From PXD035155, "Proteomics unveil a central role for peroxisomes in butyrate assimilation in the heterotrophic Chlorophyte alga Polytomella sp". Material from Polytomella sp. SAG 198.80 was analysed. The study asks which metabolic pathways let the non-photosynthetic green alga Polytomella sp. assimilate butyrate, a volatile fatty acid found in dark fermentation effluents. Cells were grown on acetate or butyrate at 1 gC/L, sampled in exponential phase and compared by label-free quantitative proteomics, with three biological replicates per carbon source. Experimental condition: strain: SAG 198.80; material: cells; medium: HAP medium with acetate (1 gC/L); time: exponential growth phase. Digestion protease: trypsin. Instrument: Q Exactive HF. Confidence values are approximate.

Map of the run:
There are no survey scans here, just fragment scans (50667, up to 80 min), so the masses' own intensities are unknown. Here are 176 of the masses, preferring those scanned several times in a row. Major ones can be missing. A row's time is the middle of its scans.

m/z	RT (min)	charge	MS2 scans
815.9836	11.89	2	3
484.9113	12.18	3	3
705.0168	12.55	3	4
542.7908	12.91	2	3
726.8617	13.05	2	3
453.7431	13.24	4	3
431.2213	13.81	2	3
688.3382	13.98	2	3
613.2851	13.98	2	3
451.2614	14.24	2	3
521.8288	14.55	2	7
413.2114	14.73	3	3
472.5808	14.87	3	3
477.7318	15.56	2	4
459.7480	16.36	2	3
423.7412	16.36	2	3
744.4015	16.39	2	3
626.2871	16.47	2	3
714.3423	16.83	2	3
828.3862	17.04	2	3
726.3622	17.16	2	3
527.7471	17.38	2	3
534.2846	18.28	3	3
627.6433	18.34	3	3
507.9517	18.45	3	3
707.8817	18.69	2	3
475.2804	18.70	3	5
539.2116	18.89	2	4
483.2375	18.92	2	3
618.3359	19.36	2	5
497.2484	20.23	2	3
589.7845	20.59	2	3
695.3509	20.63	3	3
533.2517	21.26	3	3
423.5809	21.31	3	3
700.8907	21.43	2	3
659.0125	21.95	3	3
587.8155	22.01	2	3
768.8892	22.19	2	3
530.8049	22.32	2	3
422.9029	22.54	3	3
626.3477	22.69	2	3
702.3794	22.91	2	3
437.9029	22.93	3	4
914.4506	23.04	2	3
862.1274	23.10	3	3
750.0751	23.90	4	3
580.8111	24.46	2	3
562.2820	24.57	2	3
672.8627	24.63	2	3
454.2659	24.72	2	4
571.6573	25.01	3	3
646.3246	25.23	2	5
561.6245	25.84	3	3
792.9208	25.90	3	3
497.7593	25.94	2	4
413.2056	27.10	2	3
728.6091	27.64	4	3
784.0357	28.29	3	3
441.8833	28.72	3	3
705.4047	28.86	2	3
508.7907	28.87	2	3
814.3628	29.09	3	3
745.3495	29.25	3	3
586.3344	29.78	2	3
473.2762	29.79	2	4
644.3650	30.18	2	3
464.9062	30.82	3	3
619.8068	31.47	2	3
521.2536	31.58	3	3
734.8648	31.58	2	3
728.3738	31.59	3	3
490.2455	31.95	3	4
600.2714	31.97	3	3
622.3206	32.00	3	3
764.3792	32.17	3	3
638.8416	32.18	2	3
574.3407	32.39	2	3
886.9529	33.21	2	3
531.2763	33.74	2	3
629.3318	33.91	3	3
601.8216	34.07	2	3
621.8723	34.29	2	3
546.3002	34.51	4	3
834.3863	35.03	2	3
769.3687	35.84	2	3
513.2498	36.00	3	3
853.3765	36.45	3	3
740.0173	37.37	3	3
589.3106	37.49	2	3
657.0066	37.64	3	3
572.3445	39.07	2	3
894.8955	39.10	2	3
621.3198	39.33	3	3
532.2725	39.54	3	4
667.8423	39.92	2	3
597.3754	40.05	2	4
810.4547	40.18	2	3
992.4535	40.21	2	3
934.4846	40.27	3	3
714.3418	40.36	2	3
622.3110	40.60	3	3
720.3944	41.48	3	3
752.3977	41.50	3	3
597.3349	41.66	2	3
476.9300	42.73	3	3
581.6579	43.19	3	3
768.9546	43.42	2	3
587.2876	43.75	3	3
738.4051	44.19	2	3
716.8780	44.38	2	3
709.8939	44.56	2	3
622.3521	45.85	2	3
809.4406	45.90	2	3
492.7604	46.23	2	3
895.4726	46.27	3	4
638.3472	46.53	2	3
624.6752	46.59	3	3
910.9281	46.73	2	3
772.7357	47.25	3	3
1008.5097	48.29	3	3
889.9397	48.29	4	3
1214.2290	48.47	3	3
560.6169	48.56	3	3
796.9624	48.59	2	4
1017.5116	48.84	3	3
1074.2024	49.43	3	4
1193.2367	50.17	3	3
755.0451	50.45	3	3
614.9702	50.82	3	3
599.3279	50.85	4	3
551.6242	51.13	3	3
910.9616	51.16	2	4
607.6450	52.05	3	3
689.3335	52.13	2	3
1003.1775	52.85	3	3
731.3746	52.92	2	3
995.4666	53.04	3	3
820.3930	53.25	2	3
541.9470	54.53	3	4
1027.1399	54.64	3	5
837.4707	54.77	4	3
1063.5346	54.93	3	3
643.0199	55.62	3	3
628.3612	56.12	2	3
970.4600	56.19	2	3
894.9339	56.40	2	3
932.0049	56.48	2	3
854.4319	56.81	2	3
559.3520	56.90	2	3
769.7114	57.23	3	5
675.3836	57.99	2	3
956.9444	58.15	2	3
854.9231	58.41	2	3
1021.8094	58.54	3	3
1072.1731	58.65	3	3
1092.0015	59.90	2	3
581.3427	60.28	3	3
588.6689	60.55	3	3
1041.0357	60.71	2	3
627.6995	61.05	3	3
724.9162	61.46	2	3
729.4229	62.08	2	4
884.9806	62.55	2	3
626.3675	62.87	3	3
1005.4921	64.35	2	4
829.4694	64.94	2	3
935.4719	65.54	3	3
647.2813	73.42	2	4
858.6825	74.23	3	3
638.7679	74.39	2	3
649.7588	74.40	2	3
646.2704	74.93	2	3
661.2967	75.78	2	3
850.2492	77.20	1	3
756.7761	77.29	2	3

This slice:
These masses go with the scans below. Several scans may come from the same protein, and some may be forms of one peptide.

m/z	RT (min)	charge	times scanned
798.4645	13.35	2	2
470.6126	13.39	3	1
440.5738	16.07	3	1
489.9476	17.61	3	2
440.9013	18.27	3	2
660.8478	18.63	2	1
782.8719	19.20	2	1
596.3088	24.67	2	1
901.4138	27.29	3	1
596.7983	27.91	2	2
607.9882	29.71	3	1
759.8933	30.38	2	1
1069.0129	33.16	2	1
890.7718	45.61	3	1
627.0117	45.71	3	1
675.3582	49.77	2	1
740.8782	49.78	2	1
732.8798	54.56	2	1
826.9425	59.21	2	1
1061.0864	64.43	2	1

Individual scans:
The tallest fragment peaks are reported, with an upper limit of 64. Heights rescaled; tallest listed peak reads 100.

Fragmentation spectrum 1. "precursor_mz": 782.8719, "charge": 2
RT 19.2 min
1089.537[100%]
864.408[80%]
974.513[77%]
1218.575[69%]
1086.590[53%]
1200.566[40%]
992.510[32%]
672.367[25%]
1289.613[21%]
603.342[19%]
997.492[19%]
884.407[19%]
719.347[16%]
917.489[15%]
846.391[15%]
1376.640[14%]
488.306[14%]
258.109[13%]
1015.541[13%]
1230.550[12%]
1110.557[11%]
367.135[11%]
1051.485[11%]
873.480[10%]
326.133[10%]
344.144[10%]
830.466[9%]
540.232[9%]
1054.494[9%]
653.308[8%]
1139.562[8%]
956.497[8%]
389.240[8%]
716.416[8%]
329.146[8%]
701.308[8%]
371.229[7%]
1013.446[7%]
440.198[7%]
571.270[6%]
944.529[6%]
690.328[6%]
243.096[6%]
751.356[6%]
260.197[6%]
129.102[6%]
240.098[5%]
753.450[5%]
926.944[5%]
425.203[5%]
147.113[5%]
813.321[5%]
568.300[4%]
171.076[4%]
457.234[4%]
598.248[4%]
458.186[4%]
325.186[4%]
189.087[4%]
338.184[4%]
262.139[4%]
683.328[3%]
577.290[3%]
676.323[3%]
Proposed peptide: STSAEDGSNLDVELK (0.99)
Peak annotations:
129.102	y1-H2O
147.113	y1
171.076	b2-H2O
189.087	b2
258.109	b3-H2O
260.197	y2
326.133	internal DVE-H2O
329.146	b4-H2O
344.144	internal DVE
371.229	y3-H2O
389.240	y3
458.186	b5-H2O
488.306	y4
603.342	y5
716.416	y6
830.466	y7
917.489	y8
956.497	y9-H2O
974.513	y9
1089.537	y10
1200.566	y11-H2O
1218.575	y11
1289.613	y12
1376.640	y13

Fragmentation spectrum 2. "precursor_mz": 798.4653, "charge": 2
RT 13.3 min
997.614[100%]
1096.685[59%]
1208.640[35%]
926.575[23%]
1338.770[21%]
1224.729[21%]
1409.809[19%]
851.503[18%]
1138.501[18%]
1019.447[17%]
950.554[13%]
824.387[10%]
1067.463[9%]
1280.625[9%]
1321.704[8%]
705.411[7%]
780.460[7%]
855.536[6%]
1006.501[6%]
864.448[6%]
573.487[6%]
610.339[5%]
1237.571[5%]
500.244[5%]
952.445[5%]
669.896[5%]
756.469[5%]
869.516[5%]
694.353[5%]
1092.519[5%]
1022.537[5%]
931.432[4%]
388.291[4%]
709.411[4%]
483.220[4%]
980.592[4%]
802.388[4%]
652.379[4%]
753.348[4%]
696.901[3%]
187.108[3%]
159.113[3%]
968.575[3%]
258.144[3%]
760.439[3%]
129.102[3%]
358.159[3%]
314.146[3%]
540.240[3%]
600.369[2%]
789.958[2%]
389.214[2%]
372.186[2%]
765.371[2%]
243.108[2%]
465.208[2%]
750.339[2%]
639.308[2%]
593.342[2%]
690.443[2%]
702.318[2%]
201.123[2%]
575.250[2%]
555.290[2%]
Proposed peptide: SVANQVAAVRPDLKK (0.99)
Peak annotations:
129.102	y1-H2O
159.113	a2
187.108	b2
243.108	internal NQ
258.144	b3
314.146	internal ANQ
372.186	b4
388.291	y3
483.220	b5-NH3
500.244	b5
600.369	y5
669.896	y12^2
696.901	y13-NH3^2
705.411	y13^2
756.469	y6
789.958	precursor-NH3^2
855.536	y7
926.575	y8
980.592	y9-NH3
997.614	y9
1096.685	y10
1208.640	b12
1224.729	y11
1321.704	b13
1338.770	y12
1409.809	y13

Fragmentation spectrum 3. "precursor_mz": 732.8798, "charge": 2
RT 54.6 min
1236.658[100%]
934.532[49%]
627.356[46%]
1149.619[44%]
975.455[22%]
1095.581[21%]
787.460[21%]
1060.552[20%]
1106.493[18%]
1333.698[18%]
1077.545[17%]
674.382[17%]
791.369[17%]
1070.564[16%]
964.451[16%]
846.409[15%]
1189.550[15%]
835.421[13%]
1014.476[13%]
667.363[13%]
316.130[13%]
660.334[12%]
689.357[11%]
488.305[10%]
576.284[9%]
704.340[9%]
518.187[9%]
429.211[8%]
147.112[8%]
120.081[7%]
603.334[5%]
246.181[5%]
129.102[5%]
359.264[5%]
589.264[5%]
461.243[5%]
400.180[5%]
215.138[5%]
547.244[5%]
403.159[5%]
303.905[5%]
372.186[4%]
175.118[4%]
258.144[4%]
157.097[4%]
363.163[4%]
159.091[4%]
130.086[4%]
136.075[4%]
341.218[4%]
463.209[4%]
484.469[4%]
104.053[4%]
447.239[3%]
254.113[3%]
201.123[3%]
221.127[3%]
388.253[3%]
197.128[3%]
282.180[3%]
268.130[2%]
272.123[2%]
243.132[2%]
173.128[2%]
Proposed peptide: MPSSQFLWELVK (0.99)
Peak annotations:
104.053	M immonium
120.081	F immonium
129.102	y1-H2O
130.086	y1-NH3
147.112	y1
159.091	W immonium
215.138	internal EL-CO
243.132	internal EL
246.181	y2
254.113	internal PSS-H2O
272.123	internal PSS
316.130	b3
359.264	y3
363.163	internal SQF
400.180	internal PSSQ
403.159	b4
429.211	internal LWE
447.239	internal FLW
488.305	y4
547.244	internal PSSQF
660.334	internal PSSQFL
667.363	y11^2
674.382	y5
787.460	y6
791.369	b7
934.532	y7
1106.493	b9
1149.619	y9
1236.658	y10
1333.698	y11

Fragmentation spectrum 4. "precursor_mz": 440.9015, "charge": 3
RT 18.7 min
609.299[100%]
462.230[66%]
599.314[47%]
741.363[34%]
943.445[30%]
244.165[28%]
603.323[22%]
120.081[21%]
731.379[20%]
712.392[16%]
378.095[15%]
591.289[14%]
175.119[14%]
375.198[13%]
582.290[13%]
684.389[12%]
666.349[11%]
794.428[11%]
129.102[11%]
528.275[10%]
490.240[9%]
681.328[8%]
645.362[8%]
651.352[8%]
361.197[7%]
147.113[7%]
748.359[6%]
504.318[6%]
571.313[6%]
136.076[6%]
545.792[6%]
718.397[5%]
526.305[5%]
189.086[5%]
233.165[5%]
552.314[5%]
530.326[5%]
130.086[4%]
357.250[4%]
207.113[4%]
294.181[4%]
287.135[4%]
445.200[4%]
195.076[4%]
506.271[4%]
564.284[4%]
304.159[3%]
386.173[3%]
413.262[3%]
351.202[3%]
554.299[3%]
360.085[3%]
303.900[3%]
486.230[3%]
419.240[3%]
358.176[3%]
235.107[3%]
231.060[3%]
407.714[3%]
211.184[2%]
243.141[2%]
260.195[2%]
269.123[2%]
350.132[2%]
Proposed peptide: KNLN(+0.98)GAIFSAER (0.85); else KN(+0.98)LNGAIFSAER (0.15)
Positional isomers that this scan does not fully resolve.
Peak annotations under the best match:
120.081	F immonium
175.119	y1
207.113	internal FS-CO
235.107	internal FS
287.135	y2-NH3
304.159	y2
375.198	y3
445.200	y4-NH3
462.230	y4
528.275	b5
582.290	b6-NH3
591.289	y5-H2O
599.314	b6
609.299	y5
712.392	b7

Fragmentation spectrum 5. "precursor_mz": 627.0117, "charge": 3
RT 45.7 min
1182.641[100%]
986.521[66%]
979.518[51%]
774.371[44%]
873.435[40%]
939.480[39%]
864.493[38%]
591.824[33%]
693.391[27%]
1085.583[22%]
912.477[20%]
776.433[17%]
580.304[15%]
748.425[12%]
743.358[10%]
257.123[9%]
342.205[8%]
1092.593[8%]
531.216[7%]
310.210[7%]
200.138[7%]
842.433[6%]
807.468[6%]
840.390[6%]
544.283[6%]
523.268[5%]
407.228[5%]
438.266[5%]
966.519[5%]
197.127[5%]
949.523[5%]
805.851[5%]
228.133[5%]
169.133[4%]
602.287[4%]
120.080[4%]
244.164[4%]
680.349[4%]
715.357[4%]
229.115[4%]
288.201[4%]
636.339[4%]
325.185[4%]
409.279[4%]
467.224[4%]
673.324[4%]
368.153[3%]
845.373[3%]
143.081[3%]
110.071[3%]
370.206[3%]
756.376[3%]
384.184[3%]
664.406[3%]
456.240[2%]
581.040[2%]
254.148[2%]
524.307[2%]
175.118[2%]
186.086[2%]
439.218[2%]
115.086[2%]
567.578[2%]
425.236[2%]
Proposed peptide: AANILDVPVLVTEHYPK (0.99)
Peak annotations:
110.071	H immonium
115.086	a2
143.081	b2
169.133	internal VP-CO
186.086	internal AN
197.127	internal VP
200.138	internal NI-CO
228.133	internal NI
229.115	internal LD
244.164	y2
257.123	b3
310.210	internal PVL
368.153	internal TEH
370.206	b4
407.228	y3
409.279	internal VPVL
425.236	internal LDVP
456.240	internal NILD
467.224	internal VTEH
531.216	internal TEHY
544.283	y4
580.304	b6-H2O
591.824	y10^2
673.324	y5
680.349	b7-NH3
774.371	y6
776.433	b8-H2O
873.435	y7
986.521	y8
1085.583	y9
1182.641	y10

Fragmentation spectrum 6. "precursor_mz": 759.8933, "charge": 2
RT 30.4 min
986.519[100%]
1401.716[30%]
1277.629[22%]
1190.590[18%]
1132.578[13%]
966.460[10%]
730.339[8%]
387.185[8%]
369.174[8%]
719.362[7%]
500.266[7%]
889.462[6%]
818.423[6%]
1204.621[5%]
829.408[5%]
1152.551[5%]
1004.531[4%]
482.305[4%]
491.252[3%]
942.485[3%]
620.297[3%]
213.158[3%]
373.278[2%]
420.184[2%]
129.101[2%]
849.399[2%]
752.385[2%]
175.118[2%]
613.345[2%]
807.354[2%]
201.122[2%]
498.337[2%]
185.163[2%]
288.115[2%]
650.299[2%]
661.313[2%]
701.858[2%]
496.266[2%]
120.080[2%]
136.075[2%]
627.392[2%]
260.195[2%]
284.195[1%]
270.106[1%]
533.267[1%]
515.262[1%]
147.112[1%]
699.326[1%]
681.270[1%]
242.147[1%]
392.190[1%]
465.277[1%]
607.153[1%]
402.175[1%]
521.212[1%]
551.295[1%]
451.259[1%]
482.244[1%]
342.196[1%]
Proposed peptide: GAISGFPAVVETSQR (0.99)
Peak annotations:
120.080	F immonium
175.118	y1
201.122	internal IS
242.147	b3
491.252	y4
515.262	b6-H2O
533.267	b6
620.297	y5
719.362	y6
818.423	y7
889.462	y8
986.519	y9
1190.590	y11
1277.629	y12

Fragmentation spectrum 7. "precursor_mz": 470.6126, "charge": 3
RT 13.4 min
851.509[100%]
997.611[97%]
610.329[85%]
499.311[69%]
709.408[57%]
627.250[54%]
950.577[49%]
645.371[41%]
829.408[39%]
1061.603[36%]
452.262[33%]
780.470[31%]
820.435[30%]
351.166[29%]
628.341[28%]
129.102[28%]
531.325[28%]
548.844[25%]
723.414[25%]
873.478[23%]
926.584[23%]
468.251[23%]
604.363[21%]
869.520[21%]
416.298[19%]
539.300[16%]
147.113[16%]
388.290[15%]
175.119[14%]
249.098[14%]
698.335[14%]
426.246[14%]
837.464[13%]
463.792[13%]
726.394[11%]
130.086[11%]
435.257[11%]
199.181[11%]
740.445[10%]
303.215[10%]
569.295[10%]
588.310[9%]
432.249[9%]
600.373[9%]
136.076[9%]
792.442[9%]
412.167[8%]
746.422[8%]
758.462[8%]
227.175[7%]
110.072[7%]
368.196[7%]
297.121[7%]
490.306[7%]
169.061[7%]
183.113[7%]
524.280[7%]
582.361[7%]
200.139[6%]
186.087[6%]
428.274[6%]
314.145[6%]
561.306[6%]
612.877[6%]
Relative to scan 2, the neutral mass is about 186.10 Da lighter. Recurring here: scan 2's y3, y5, y8 and y9. Shifted by that mass: scan 2's b4 to 186.087 (b2 here), b5 to 314.145 (b3 here).
Proposed peptide: ANQVAAVRPDLKK (0.99)
Peak annotations:
129.102	y1-H2O
130.086	y1-NH3
147.113	y1
169.061	b2-NH3
186.087	b2
297.121	b3-NH3
314.145	b3
388.290	y3
428.274	y7^2
463.792	y8^2
490.306	y9-H2O^2
499.311	y9^2
548.844	y10^2
582.361	y5-H2O
600.373	y5
604.363	y11-NH3^2
612.877	y11^2
792.442	b8-H2O
926.584	y8
997.611	y9

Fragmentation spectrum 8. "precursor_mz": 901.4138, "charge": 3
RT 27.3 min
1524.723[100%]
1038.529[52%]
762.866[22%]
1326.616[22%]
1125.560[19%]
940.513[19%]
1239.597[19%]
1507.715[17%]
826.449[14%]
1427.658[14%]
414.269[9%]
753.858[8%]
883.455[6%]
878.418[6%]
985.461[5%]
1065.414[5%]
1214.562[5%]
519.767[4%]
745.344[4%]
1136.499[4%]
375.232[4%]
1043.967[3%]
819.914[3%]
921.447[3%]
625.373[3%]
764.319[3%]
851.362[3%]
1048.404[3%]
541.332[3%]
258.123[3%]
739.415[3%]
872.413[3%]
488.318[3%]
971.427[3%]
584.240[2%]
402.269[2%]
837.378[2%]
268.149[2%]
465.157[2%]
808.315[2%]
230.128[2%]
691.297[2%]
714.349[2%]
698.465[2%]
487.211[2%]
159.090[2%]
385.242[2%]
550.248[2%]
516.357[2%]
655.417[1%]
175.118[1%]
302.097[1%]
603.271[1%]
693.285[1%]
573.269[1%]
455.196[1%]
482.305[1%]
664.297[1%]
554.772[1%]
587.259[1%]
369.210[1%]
Proposed peptide: WAAGSGAYGEDLPTSNSPDSNHLSIR (0.99)
Peak annotations:
159.090	W immonium
175.118	y1
230.128	a2
258.123	b2
302.097	internal GED
375.232	y3
455.196	b5-H2O
465.157	internal YGED
487.211	internal PTSNS
488.318	y4
519.767	y9^2
554.772	y10-NH3^2
625.373	y5
664.297	internal PDSNHL
714.349	y13^2
739.415	y6
753.858	y14-H2O^2
762.866	y14^2
764.319	b8
826.449	y7
1038.529	y9
1065.414	b11
1125.560	y10
1214.562	y24-NH3^2
1239.597	y11
1326.616	y12
1427.658	y13
1507.715	y14-NH3
1524.723	y14

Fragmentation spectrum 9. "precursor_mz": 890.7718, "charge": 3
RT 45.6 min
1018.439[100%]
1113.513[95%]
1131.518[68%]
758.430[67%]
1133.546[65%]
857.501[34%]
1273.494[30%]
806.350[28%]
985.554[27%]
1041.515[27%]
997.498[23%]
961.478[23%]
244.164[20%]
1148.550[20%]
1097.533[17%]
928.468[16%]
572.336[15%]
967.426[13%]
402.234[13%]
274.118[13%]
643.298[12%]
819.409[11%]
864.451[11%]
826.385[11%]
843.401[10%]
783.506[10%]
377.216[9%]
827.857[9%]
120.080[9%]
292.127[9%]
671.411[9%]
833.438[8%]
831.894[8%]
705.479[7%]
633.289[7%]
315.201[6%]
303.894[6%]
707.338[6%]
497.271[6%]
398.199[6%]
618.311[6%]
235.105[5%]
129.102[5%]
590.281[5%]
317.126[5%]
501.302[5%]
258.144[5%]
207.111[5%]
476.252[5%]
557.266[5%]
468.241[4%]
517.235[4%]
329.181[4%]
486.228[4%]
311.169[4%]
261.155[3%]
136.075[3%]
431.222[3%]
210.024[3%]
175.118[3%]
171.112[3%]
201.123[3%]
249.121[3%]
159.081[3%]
Proposed peptide: FSGLANSSIVDISADGEQVSVAVSAPK + a sodium ion in place of a proton (+21.982 Da) (site open) (0.90)
Peak annotations:
120.080	F immonium
129.102	y1-H2O
171.112	internal GL
201.123	internal SI
207.111	a2
235.105	b2
244.164	y2
258.144	internal SGL
274.118	b3-H2O
292.127	b3
315.201	y3
329.181	internal SGLA
402.234	y4
476.252	b5
501.302	y5
572.336	y6
590.281	b6
671.411	y7
758.430	y8
857.501	y9
985.554	y10
997.498	y20^2
1113.513	b11
1133.546	y23^2

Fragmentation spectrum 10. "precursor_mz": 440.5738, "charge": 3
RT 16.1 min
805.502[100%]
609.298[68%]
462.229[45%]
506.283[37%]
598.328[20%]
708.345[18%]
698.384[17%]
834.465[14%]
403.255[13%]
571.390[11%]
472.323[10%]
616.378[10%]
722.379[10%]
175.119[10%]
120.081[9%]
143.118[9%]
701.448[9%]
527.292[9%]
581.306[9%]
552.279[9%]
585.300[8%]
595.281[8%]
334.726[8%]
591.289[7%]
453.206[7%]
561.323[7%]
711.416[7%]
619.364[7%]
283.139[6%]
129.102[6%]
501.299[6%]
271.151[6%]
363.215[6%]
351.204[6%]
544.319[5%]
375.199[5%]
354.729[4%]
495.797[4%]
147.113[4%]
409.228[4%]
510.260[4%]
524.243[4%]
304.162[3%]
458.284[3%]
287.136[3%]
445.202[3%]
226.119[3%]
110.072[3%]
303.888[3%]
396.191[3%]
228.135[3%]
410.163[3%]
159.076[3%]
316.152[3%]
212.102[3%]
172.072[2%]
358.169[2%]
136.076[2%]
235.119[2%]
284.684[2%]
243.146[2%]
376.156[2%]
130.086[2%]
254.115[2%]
Against scan 4, the neutral mass is about 0.98 Da lighter. Recurring here: that scan's y1, y2, y3, y4 and y5. Moved by the same mass: scan 4's b5 to 527.292, b6 to 598.328, b7 to 711.416.
Proposed peptide: KNLNGAIFSAER (0.99)
Peak annotations:
120.081	F immonium
175.119	y1
226.119	b2-NH3
243.146	b2
287.136	y2-NH3
304.162	y2
358.169	y3-NH3
375.199	y3
445.202	y4-NH3
462.229	y4
510.260	b5-NH3
527.292	b5
581.306	b6-NH3
591.289	y5-H2O
598.328	b6
609.298	y5
711.416	b7
722.379	y6

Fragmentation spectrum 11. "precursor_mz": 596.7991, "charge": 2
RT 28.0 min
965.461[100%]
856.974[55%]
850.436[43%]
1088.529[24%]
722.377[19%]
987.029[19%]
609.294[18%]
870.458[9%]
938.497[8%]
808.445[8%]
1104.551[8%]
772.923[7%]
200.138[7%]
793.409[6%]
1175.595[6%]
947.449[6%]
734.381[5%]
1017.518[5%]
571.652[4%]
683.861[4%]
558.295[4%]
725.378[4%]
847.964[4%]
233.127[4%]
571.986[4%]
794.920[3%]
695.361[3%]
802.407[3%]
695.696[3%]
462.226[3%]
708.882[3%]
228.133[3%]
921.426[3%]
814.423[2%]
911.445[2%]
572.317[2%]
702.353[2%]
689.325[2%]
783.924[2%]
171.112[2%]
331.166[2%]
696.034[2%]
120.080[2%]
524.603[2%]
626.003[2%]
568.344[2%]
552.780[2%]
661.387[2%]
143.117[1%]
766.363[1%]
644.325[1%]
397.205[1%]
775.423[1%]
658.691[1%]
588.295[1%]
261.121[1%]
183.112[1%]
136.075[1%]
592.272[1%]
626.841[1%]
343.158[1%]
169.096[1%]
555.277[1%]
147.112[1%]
Against scan 10, this peptide measures about 127.12 Da lighter. Recurring here: that scan's y4, y5 and y6.
Proposed peptide: NLN(+0.98)GAIFSAER (0.99)
Peak annotations:
120.080	F immonium
200.138	a2
228.133	b2
343.158	b3
462.226	y4
592.272	y5-NH3
609.294	y5
722.377	y6
793.409	y7
850.436	y8
947.449	y9-H2O
965.461	y9

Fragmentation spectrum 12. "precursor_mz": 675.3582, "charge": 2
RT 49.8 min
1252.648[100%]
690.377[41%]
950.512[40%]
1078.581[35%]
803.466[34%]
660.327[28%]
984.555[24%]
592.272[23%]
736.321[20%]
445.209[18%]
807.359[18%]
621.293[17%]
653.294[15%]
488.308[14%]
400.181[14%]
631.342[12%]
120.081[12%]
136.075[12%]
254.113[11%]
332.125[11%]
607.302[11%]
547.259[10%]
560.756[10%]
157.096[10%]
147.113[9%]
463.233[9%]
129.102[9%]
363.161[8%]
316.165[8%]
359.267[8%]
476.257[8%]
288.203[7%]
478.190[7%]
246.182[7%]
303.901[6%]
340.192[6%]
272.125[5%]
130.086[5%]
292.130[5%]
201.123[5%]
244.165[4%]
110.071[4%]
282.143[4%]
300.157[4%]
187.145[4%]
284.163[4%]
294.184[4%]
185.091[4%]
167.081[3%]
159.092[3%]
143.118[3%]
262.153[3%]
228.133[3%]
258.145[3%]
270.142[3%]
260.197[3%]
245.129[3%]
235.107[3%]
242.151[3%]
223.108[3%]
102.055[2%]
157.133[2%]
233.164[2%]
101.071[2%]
Against scan 3, the neutral mass is about 115.04 Da lighter. Recurring here: that scan's y1, y2, y3 and y4.
Proposed peptide: PSSQFLW(+15.99)ELVK (0.90)
Peak annotations:
101.071	Q immonium
102.055	E immonium
120.081	F immonium
129.102	y1-H2O
130.086	y1-NH3
147.113	y1
157.096	a2
159.092	W immonium
167.081	b2-H2O
185.091	b2
246.182	y2
254.113	b3-H2O
272.125	b3
316.165	internal LW(+15.99)
332.125	internal W(+15.99)E
359.267	y3
400.181	b4
445.209	internal LW(+15.99)E
463.233	internal FLW(+15.99)
488.308	y4
547.259	b5
592.272	internal FLW(+15.99)E
660.327	b6
690.377	y5
803.466	y6
1078.581	y8
1252.648	y10

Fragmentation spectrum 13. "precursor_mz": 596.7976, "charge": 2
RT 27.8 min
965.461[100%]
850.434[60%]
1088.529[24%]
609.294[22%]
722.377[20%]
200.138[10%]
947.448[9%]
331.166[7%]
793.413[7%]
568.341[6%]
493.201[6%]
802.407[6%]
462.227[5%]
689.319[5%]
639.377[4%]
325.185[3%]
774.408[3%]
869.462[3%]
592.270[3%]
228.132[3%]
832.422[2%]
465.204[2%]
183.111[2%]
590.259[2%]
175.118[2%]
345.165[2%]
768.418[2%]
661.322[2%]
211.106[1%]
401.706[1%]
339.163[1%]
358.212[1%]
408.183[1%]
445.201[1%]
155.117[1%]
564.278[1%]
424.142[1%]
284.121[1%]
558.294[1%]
Same precursor as scan 11 and at about the same time. Recurring here: scan 11's b2, y4, y5, y6, y7, y8 and y9.
Proposed peptide: NLN(+0.98)GAIFSAER (0.99)
Peak annotations:
175.118	y1
200.138	a2
211.106	b2-NH3
228.132	b2
445.201	y4-NH3
462.227	y4
592.270	y5-NH3
609.294	y5
722.377	y6
793.413	y7
832.422	y8-H2O
850.434	y8
947.448	y9-H2O
965.461	y9

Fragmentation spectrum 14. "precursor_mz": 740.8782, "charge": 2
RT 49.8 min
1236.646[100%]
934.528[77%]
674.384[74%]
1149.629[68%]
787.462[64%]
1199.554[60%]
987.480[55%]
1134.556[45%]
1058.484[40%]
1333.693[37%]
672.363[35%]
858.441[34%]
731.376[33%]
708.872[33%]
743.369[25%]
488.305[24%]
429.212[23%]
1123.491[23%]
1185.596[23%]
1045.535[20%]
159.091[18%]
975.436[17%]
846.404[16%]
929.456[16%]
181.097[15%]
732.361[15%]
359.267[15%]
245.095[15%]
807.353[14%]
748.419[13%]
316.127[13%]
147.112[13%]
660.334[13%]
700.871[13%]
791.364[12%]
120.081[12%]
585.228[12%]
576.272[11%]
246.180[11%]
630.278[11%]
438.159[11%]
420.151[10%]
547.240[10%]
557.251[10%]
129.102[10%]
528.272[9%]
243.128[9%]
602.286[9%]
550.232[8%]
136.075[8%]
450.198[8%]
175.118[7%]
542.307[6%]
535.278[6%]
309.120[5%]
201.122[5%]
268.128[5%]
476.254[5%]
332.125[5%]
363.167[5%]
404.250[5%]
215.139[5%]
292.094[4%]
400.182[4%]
Against scan 3, the neutral mass is about 16.00 Da heavier. The peaks in common include scan 3's y3, y4, y5, y6, y7, y9, y10 and y11. Moved by the same mass: scan 3's b3 to 332.125.
Proposed peptide: M(+15.99)PSSQFLWELVK (0.99)
Peak annotations:
120.081	F immonium
129.102	y1-H2O
147.112	y1
159.091	W immonium
181.097	b2-CH4SO
245.095	b2
246.180	y2
268.128	b3-CH4SO
316.127	internal WE
332.125	b3
359.267	y3
363.167	internal SQF
400.182	internal PSSQ
429.212	internal LWE
450.198	internal SSQF
488.305	y4
660.334	internal PSSQFL
674.384	y5
708.872	precursor-CH4SO^2
732.361	precursor-NH3^2
743.369	b7-CH4SO
787.462	y6
934.528	y7
975.436	b8-H2O
1058.484	b9-CH4SO
1149.629	y9
1236.646	y10
1333.693	y11

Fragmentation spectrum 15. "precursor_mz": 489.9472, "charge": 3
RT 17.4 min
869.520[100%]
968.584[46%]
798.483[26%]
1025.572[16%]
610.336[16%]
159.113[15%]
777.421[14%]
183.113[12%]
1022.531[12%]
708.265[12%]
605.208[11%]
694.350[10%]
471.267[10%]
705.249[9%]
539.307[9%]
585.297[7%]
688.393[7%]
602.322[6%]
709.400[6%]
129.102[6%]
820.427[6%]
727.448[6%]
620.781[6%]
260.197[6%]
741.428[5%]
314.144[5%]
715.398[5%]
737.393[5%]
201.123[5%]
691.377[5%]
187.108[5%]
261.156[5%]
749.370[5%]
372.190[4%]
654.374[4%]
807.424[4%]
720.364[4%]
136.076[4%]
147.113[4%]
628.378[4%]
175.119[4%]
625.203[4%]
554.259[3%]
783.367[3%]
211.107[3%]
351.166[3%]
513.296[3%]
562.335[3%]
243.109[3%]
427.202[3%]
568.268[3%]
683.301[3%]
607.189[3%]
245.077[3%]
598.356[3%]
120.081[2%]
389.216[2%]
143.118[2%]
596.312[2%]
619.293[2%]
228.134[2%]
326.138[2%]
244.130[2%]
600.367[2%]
Compared with scan 2, this peptide measures about 128.10 Da lighter. Recurring here: that scan's b2 and b4. Shifted by that mass: that scan's y3 to 260.197 (y2 here), y6 to 628.378 (y5 here), y7 to 727.448 (y6 here), y8 to 798.483 (y7 here), y9 to 869.520 (y8 here).
Proposed peptide: SVANQVAAVRPDLK (0.99)
Peak annotations:
129.102	y1-H2O
147.113	y1
159.113	a2
187.108	b2
228.134	internal QV
243.109	internal NQ
260.197	y2
314.144	internal ANQ
372.190	b4
596.312	b12-NH3^2
628.378	y5
727.448	y6
798.483	y7
869.520	y8
968.584	y9

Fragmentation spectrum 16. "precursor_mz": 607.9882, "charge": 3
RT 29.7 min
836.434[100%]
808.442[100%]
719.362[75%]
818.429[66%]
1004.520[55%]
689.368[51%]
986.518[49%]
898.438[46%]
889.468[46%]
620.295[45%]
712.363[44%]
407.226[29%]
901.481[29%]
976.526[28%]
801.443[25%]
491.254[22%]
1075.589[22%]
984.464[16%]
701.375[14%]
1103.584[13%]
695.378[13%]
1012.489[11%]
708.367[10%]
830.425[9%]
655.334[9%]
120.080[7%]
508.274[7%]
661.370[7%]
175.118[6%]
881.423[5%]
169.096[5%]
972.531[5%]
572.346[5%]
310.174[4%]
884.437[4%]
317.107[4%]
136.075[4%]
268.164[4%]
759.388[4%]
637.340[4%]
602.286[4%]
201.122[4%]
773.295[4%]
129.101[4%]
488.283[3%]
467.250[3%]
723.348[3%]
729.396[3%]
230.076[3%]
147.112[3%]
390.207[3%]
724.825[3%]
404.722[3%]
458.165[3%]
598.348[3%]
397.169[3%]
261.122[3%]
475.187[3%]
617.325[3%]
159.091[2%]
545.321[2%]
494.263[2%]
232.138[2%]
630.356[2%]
Against scan 6, this peptide measures about 303.17 Da heavier. The peaks in common include scan 6's y1, y4, y5, y6, y7, y8 and y9. Shifted by that mass: that scan's b3 to 545.321 (b5 here), b6 to 836.434 (b8 here).
Proposed peptide: FRGAISGFPAVVETSQR (0.99)
Peak annotations:
120.080	F immonium
169.096	internal PA
175.118	y1
201.122	internal IS
268.164	internal PAV
390.207	y3
467.250	b9^2
491.254	y4
545.321	b5
602.286	y5-H2O
620.295	y5
661.370	a7
689.368	b7
708.367	b14-NH3^2
719.362	y6
808.442	a8
818.429	y7
836.434	b8
889.468	y8
976.526	a10
986.518	y9
1004.520	b10
1103.584	b11

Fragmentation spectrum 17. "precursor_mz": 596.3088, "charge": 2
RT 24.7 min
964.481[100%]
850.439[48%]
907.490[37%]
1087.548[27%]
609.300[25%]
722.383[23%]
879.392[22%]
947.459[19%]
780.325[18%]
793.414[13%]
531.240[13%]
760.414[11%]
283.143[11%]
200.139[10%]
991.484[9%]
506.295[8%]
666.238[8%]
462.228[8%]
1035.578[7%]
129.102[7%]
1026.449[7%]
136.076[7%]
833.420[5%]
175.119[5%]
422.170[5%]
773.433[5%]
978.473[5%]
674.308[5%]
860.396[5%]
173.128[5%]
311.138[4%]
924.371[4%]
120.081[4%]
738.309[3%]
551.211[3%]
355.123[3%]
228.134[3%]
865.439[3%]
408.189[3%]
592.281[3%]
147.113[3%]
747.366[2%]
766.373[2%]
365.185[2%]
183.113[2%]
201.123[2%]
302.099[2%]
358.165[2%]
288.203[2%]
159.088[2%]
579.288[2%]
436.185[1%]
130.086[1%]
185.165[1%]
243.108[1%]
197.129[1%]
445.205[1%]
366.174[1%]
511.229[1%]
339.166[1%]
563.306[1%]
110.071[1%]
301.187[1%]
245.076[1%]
Relative to scan 13, the neutral mass is about 0.98 Da lighter. The peaks in common include scan 13's b2, y1, y4, y5, y6, y7 and y8. Shifted by that mass: that scan's y9 to 964.481.
Proposed peptide: NLNGAIFSAER (0.99)
Peak annotations:
120.081	F immonium
175.119	y1
200.139	a2
228.134	b2
243.108	internal NGA
445.205	y4-NH3
462.228	y4
609.300	y5
722.383	y6
793.414	y7
833.420	y8-NH3
850.439	y8
947.459	y9-NH3
964.481	y9

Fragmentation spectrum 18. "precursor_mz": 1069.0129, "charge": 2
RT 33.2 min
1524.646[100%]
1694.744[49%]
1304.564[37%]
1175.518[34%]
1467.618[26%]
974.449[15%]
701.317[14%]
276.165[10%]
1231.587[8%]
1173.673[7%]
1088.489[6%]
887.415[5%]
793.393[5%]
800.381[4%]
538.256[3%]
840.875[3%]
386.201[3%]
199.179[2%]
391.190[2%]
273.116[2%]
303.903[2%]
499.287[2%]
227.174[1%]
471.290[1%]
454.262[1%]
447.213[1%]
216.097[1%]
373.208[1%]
Proposed peptide: IISQGLGYESNSSVYFDTR selected as M+1 (0.99)
Peak annotations:
199.179	a2
216.097	internal SQ
227.174	b2
273.116	internal SQG
276.165	y2
386.201	internal ISQG
391.190	y3
471.290	a5
499.287	b5
538.256	y4
701.317	y5
800.381	y6
887.415	y7
974.449	y8
1088.489	y9
1175.518	y10
1231.587	b12-H2O
1304.564	y11
1467.618	y12
1524.646	y13
1694.744	y15

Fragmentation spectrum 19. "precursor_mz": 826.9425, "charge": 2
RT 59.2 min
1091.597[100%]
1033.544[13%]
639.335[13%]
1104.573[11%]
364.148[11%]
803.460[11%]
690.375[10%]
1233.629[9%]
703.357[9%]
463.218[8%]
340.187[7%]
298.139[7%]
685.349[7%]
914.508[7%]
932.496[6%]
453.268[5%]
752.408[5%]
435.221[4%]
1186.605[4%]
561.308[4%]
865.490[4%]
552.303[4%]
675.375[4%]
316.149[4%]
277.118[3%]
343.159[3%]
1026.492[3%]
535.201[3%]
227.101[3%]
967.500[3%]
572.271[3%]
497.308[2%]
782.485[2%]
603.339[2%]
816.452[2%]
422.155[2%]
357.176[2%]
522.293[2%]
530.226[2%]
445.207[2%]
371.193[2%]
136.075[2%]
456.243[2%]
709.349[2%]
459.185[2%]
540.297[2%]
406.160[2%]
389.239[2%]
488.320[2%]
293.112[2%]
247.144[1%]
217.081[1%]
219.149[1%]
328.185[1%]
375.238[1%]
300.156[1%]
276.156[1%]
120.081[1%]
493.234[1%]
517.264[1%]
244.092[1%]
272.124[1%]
Proposed peptide: VSEFVPEIISYIEK (0.99)
Peak annotations:
120.081	F immonium
136.075	Y immonium
217.081	internal SE
219.149	internal FV-CO
227.101	internal PE
247.144	internal FV
276.156	y2
277.118	internal EF
298.139	b3-H2O
316.149	b3
340.187	internal PEI
364.148	internal SEF
389.239	y3
435.221	a4
445.207	b4-H2O
453.268	internal PEII
463.218	b4
552.303	y4
639.335	y5
752.408	y6
865.490	y7
1091.597	y9

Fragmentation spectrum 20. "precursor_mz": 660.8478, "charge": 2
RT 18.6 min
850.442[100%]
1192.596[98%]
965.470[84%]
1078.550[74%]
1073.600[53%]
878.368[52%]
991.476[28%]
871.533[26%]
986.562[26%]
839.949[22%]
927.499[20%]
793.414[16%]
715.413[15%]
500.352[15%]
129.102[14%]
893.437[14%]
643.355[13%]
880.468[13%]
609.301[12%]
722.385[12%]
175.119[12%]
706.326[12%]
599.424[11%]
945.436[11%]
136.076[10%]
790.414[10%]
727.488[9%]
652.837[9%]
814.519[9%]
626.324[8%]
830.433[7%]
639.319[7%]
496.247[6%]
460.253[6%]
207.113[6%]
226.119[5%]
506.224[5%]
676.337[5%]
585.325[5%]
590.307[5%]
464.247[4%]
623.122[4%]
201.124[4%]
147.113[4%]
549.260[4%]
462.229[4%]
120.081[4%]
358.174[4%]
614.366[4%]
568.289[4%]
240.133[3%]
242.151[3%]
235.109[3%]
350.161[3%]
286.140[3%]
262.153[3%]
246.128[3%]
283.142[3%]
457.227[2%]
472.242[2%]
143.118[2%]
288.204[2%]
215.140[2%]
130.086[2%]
Same neutral mass as scan 4, in a different charge state and at about the same time. Recurring here: scan 4's y1, y4 and y5.
Proposed peptide: KNLN(+0.98)GAIFSAER (0.99)
Peak annotations:
120.081	F immonium
175.119	y1
207.113	internal FS-CO
226.119	b2-NH3
235.109	internal FS
242.151	internal GAI
286.140	internal LN(+0.98)G
358.174	y3-NH3
462.229	y4
609.301	y5
722.385	y6
793.414	y7
850.442	y8
965.470	y9
1078.550	y10
1192.596	y11

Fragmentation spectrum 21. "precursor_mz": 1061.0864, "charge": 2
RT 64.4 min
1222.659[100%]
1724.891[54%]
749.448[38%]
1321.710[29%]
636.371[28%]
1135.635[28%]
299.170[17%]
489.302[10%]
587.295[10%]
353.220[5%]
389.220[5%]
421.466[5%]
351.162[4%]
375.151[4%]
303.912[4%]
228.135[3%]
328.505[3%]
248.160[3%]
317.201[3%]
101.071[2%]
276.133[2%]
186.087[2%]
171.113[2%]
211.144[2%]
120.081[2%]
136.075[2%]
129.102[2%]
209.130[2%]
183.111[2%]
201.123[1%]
Proposed peptide: LGQVGTMLVSSEAVIFQLTK (0.90)
Peak annotations:
101.071	Q immonium
120.081	F immonium
129.102	y1-H2O
171.113	b2
186.087	internal GQ
228.135	internal QV
248.160	y2
276.133	internal FQ
299.170	b3
375.151	internal SSEA
389.220	internal IFQ
489.302	y4
636.371	y5
749.448	y6
1135.635	y10
1222.659	y11

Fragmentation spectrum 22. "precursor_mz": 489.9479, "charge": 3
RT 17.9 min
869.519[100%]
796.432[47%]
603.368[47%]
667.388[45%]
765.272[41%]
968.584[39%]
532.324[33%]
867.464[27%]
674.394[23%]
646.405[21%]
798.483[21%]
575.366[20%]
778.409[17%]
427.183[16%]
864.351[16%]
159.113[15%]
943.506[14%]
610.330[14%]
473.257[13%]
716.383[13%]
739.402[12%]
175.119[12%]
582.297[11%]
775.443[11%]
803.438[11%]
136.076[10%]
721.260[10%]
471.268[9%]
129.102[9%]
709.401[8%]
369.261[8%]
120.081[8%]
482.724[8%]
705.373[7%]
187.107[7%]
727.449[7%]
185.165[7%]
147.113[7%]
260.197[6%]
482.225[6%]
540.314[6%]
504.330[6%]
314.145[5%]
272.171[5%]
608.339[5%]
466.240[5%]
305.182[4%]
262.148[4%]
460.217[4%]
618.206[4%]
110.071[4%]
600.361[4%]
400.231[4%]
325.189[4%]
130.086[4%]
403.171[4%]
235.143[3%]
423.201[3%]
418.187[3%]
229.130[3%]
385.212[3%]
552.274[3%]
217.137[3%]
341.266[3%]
Same precursor as scan 15. The peaks in common include that scan's b2, y1, y2, y6, y7, y8 and y9.
Proposed peptide: SVANQVAAVRPDLK (0.99)
Peak annotations:
129.102	y1-H2O
130.086	y1-NH3
147.113	y1
159.113	a2
187.107	b2
260.197	y2
314.145	internal ANQ
540.314	y10-NH3^2
727.449	y6
798.483	y7
869.519	y8
968.584	y9

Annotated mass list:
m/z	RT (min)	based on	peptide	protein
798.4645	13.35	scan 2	SVANQVAAVRPDLKK	Ribosomal eL28/Mak16 domain-containing protein (A0A7S0UR37)
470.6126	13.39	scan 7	ANQVAAVRPDLKK	Ribosomal eL28/Mak16 domain-containing protein (A0A7S0UR37)
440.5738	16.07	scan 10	KNLNGAIFSAER	Ribosomal eL28/Mak16 domain-containing protein (A0A7S0UR37)
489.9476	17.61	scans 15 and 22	SVANQVAAVRPDLK	Ribosomal eL28/Mak16 domain-containing protein (A0A7S0UR37)
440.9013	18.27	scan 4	KNLN(+0.98)GAIFSAER (site uncertain)	Ribosomal eL28/Mak16 domain-containing protein (A0A7S0UR37)
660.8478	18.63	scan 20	KNLN(+0.98)GAIFSAER	Ribosomal eL28/Mak16 domain-containing protein (A0A7S0UR37)
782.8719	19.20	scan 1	STSAEDGSNLDVELK	tRNA synthetases class I catalytic domain-containing protein (A0A7S0UX92)
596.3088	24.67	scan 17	NLNGAIFSAER	Ribosomal eL28/Mak16 domain-containing protein (A0A7S0UR37)
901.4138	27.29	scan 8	WAAGSGAYGEDLPTSNSPDSNHLSIR	tRNA synthetases class I catalytic domain-containing protein (A0A7S0UX92)
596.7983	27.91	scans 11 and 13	NLN(+0.98)GAIFSAER	Ribosomal eL28/Mak16 domain-containing protein (A0A7S0UR37)
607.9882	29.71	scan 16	FRGAISGFPAVVETSQR	Isochorismatase-like domain-containing protein (A0A7S0V9V2)
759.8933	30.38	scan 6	GAISGFPAVVETSQR	Isochorismatase-like domain-containing protein (A0A7S0V9V2)
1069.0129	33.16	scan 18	IISQGLGYESNSSVYFDTR selected as M+1	tRNA synthetases class I catalytic domain-containing protein (A0A7S0UX92)
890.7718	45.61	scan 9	FSGLANSSIVDISADGEQVSVAVSAPK + a sodium ion in place of a proton (+21.982 Da) (site open)	Ribosomal eL28/Mak16 domain-containing protein (A0A7S0UR37)
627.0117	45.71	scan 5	AANILDVPVLVTEHYPK	Isochorismatase-like domain-containing protein (A0A7S0V9V2)
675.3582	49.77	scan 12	PSSQFLW(+15.99)ELVK	Ribosomal eL28/Mak16 domain-containing protein (A0A7S0UR37)
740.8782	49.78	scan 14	M(+15.99)PSSQFLWELVK	Ribosomal eL28/Mak16 domain-containing protein (A0A7S0UR37)
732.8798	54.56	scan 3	MPSSQFLWELVK	Ribosomal eL28/Mak16 domain-containing protein (A0A7S0UR37)
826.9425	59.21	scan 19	VSEFVPEIISYIEK	tRNA synthetases class I catalytic domain-containing protein (A0A7S0UX92)
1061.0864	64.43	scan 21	LGQVGTMLVSSEAVIFQLTK	Isochorismatase-like domain-containing protein (A0A7S0V9V2)

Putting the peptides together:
- Scans 1, 8, 18 and 19: 4 peptides of tRNA synthetases class I catalytic domain-containing protein (PPAR00522_LOCUS7751, A0A7S0UX92, Polytomella parva). These scans cover residues 290-322, 462-487 and 540-554 of its 1146 residues.
- Scans 2, 3, 4, 7, 9, 10, 11, 12, 13, 14, 15, 17, 20 and 22: 8 peptides of Ribosomal eL28/Mak16 domain-containing protein (PPAR00522_LOCUS1073, A0A7S0UR37, Polytomella parva). These scans cover residues 1-12, 20-31, 42-68 and 92-106 of its 128 residues.
- Scans 5, 6, 16 and 21: 4 peptides of Isochorismatase-like domain-containing protein (PPAR00522_LOCUS15219, A0A7S0V9V2, Polytomella parva). These scans cover residues 28-44, 48-64 and 156-175 of its 202 residues.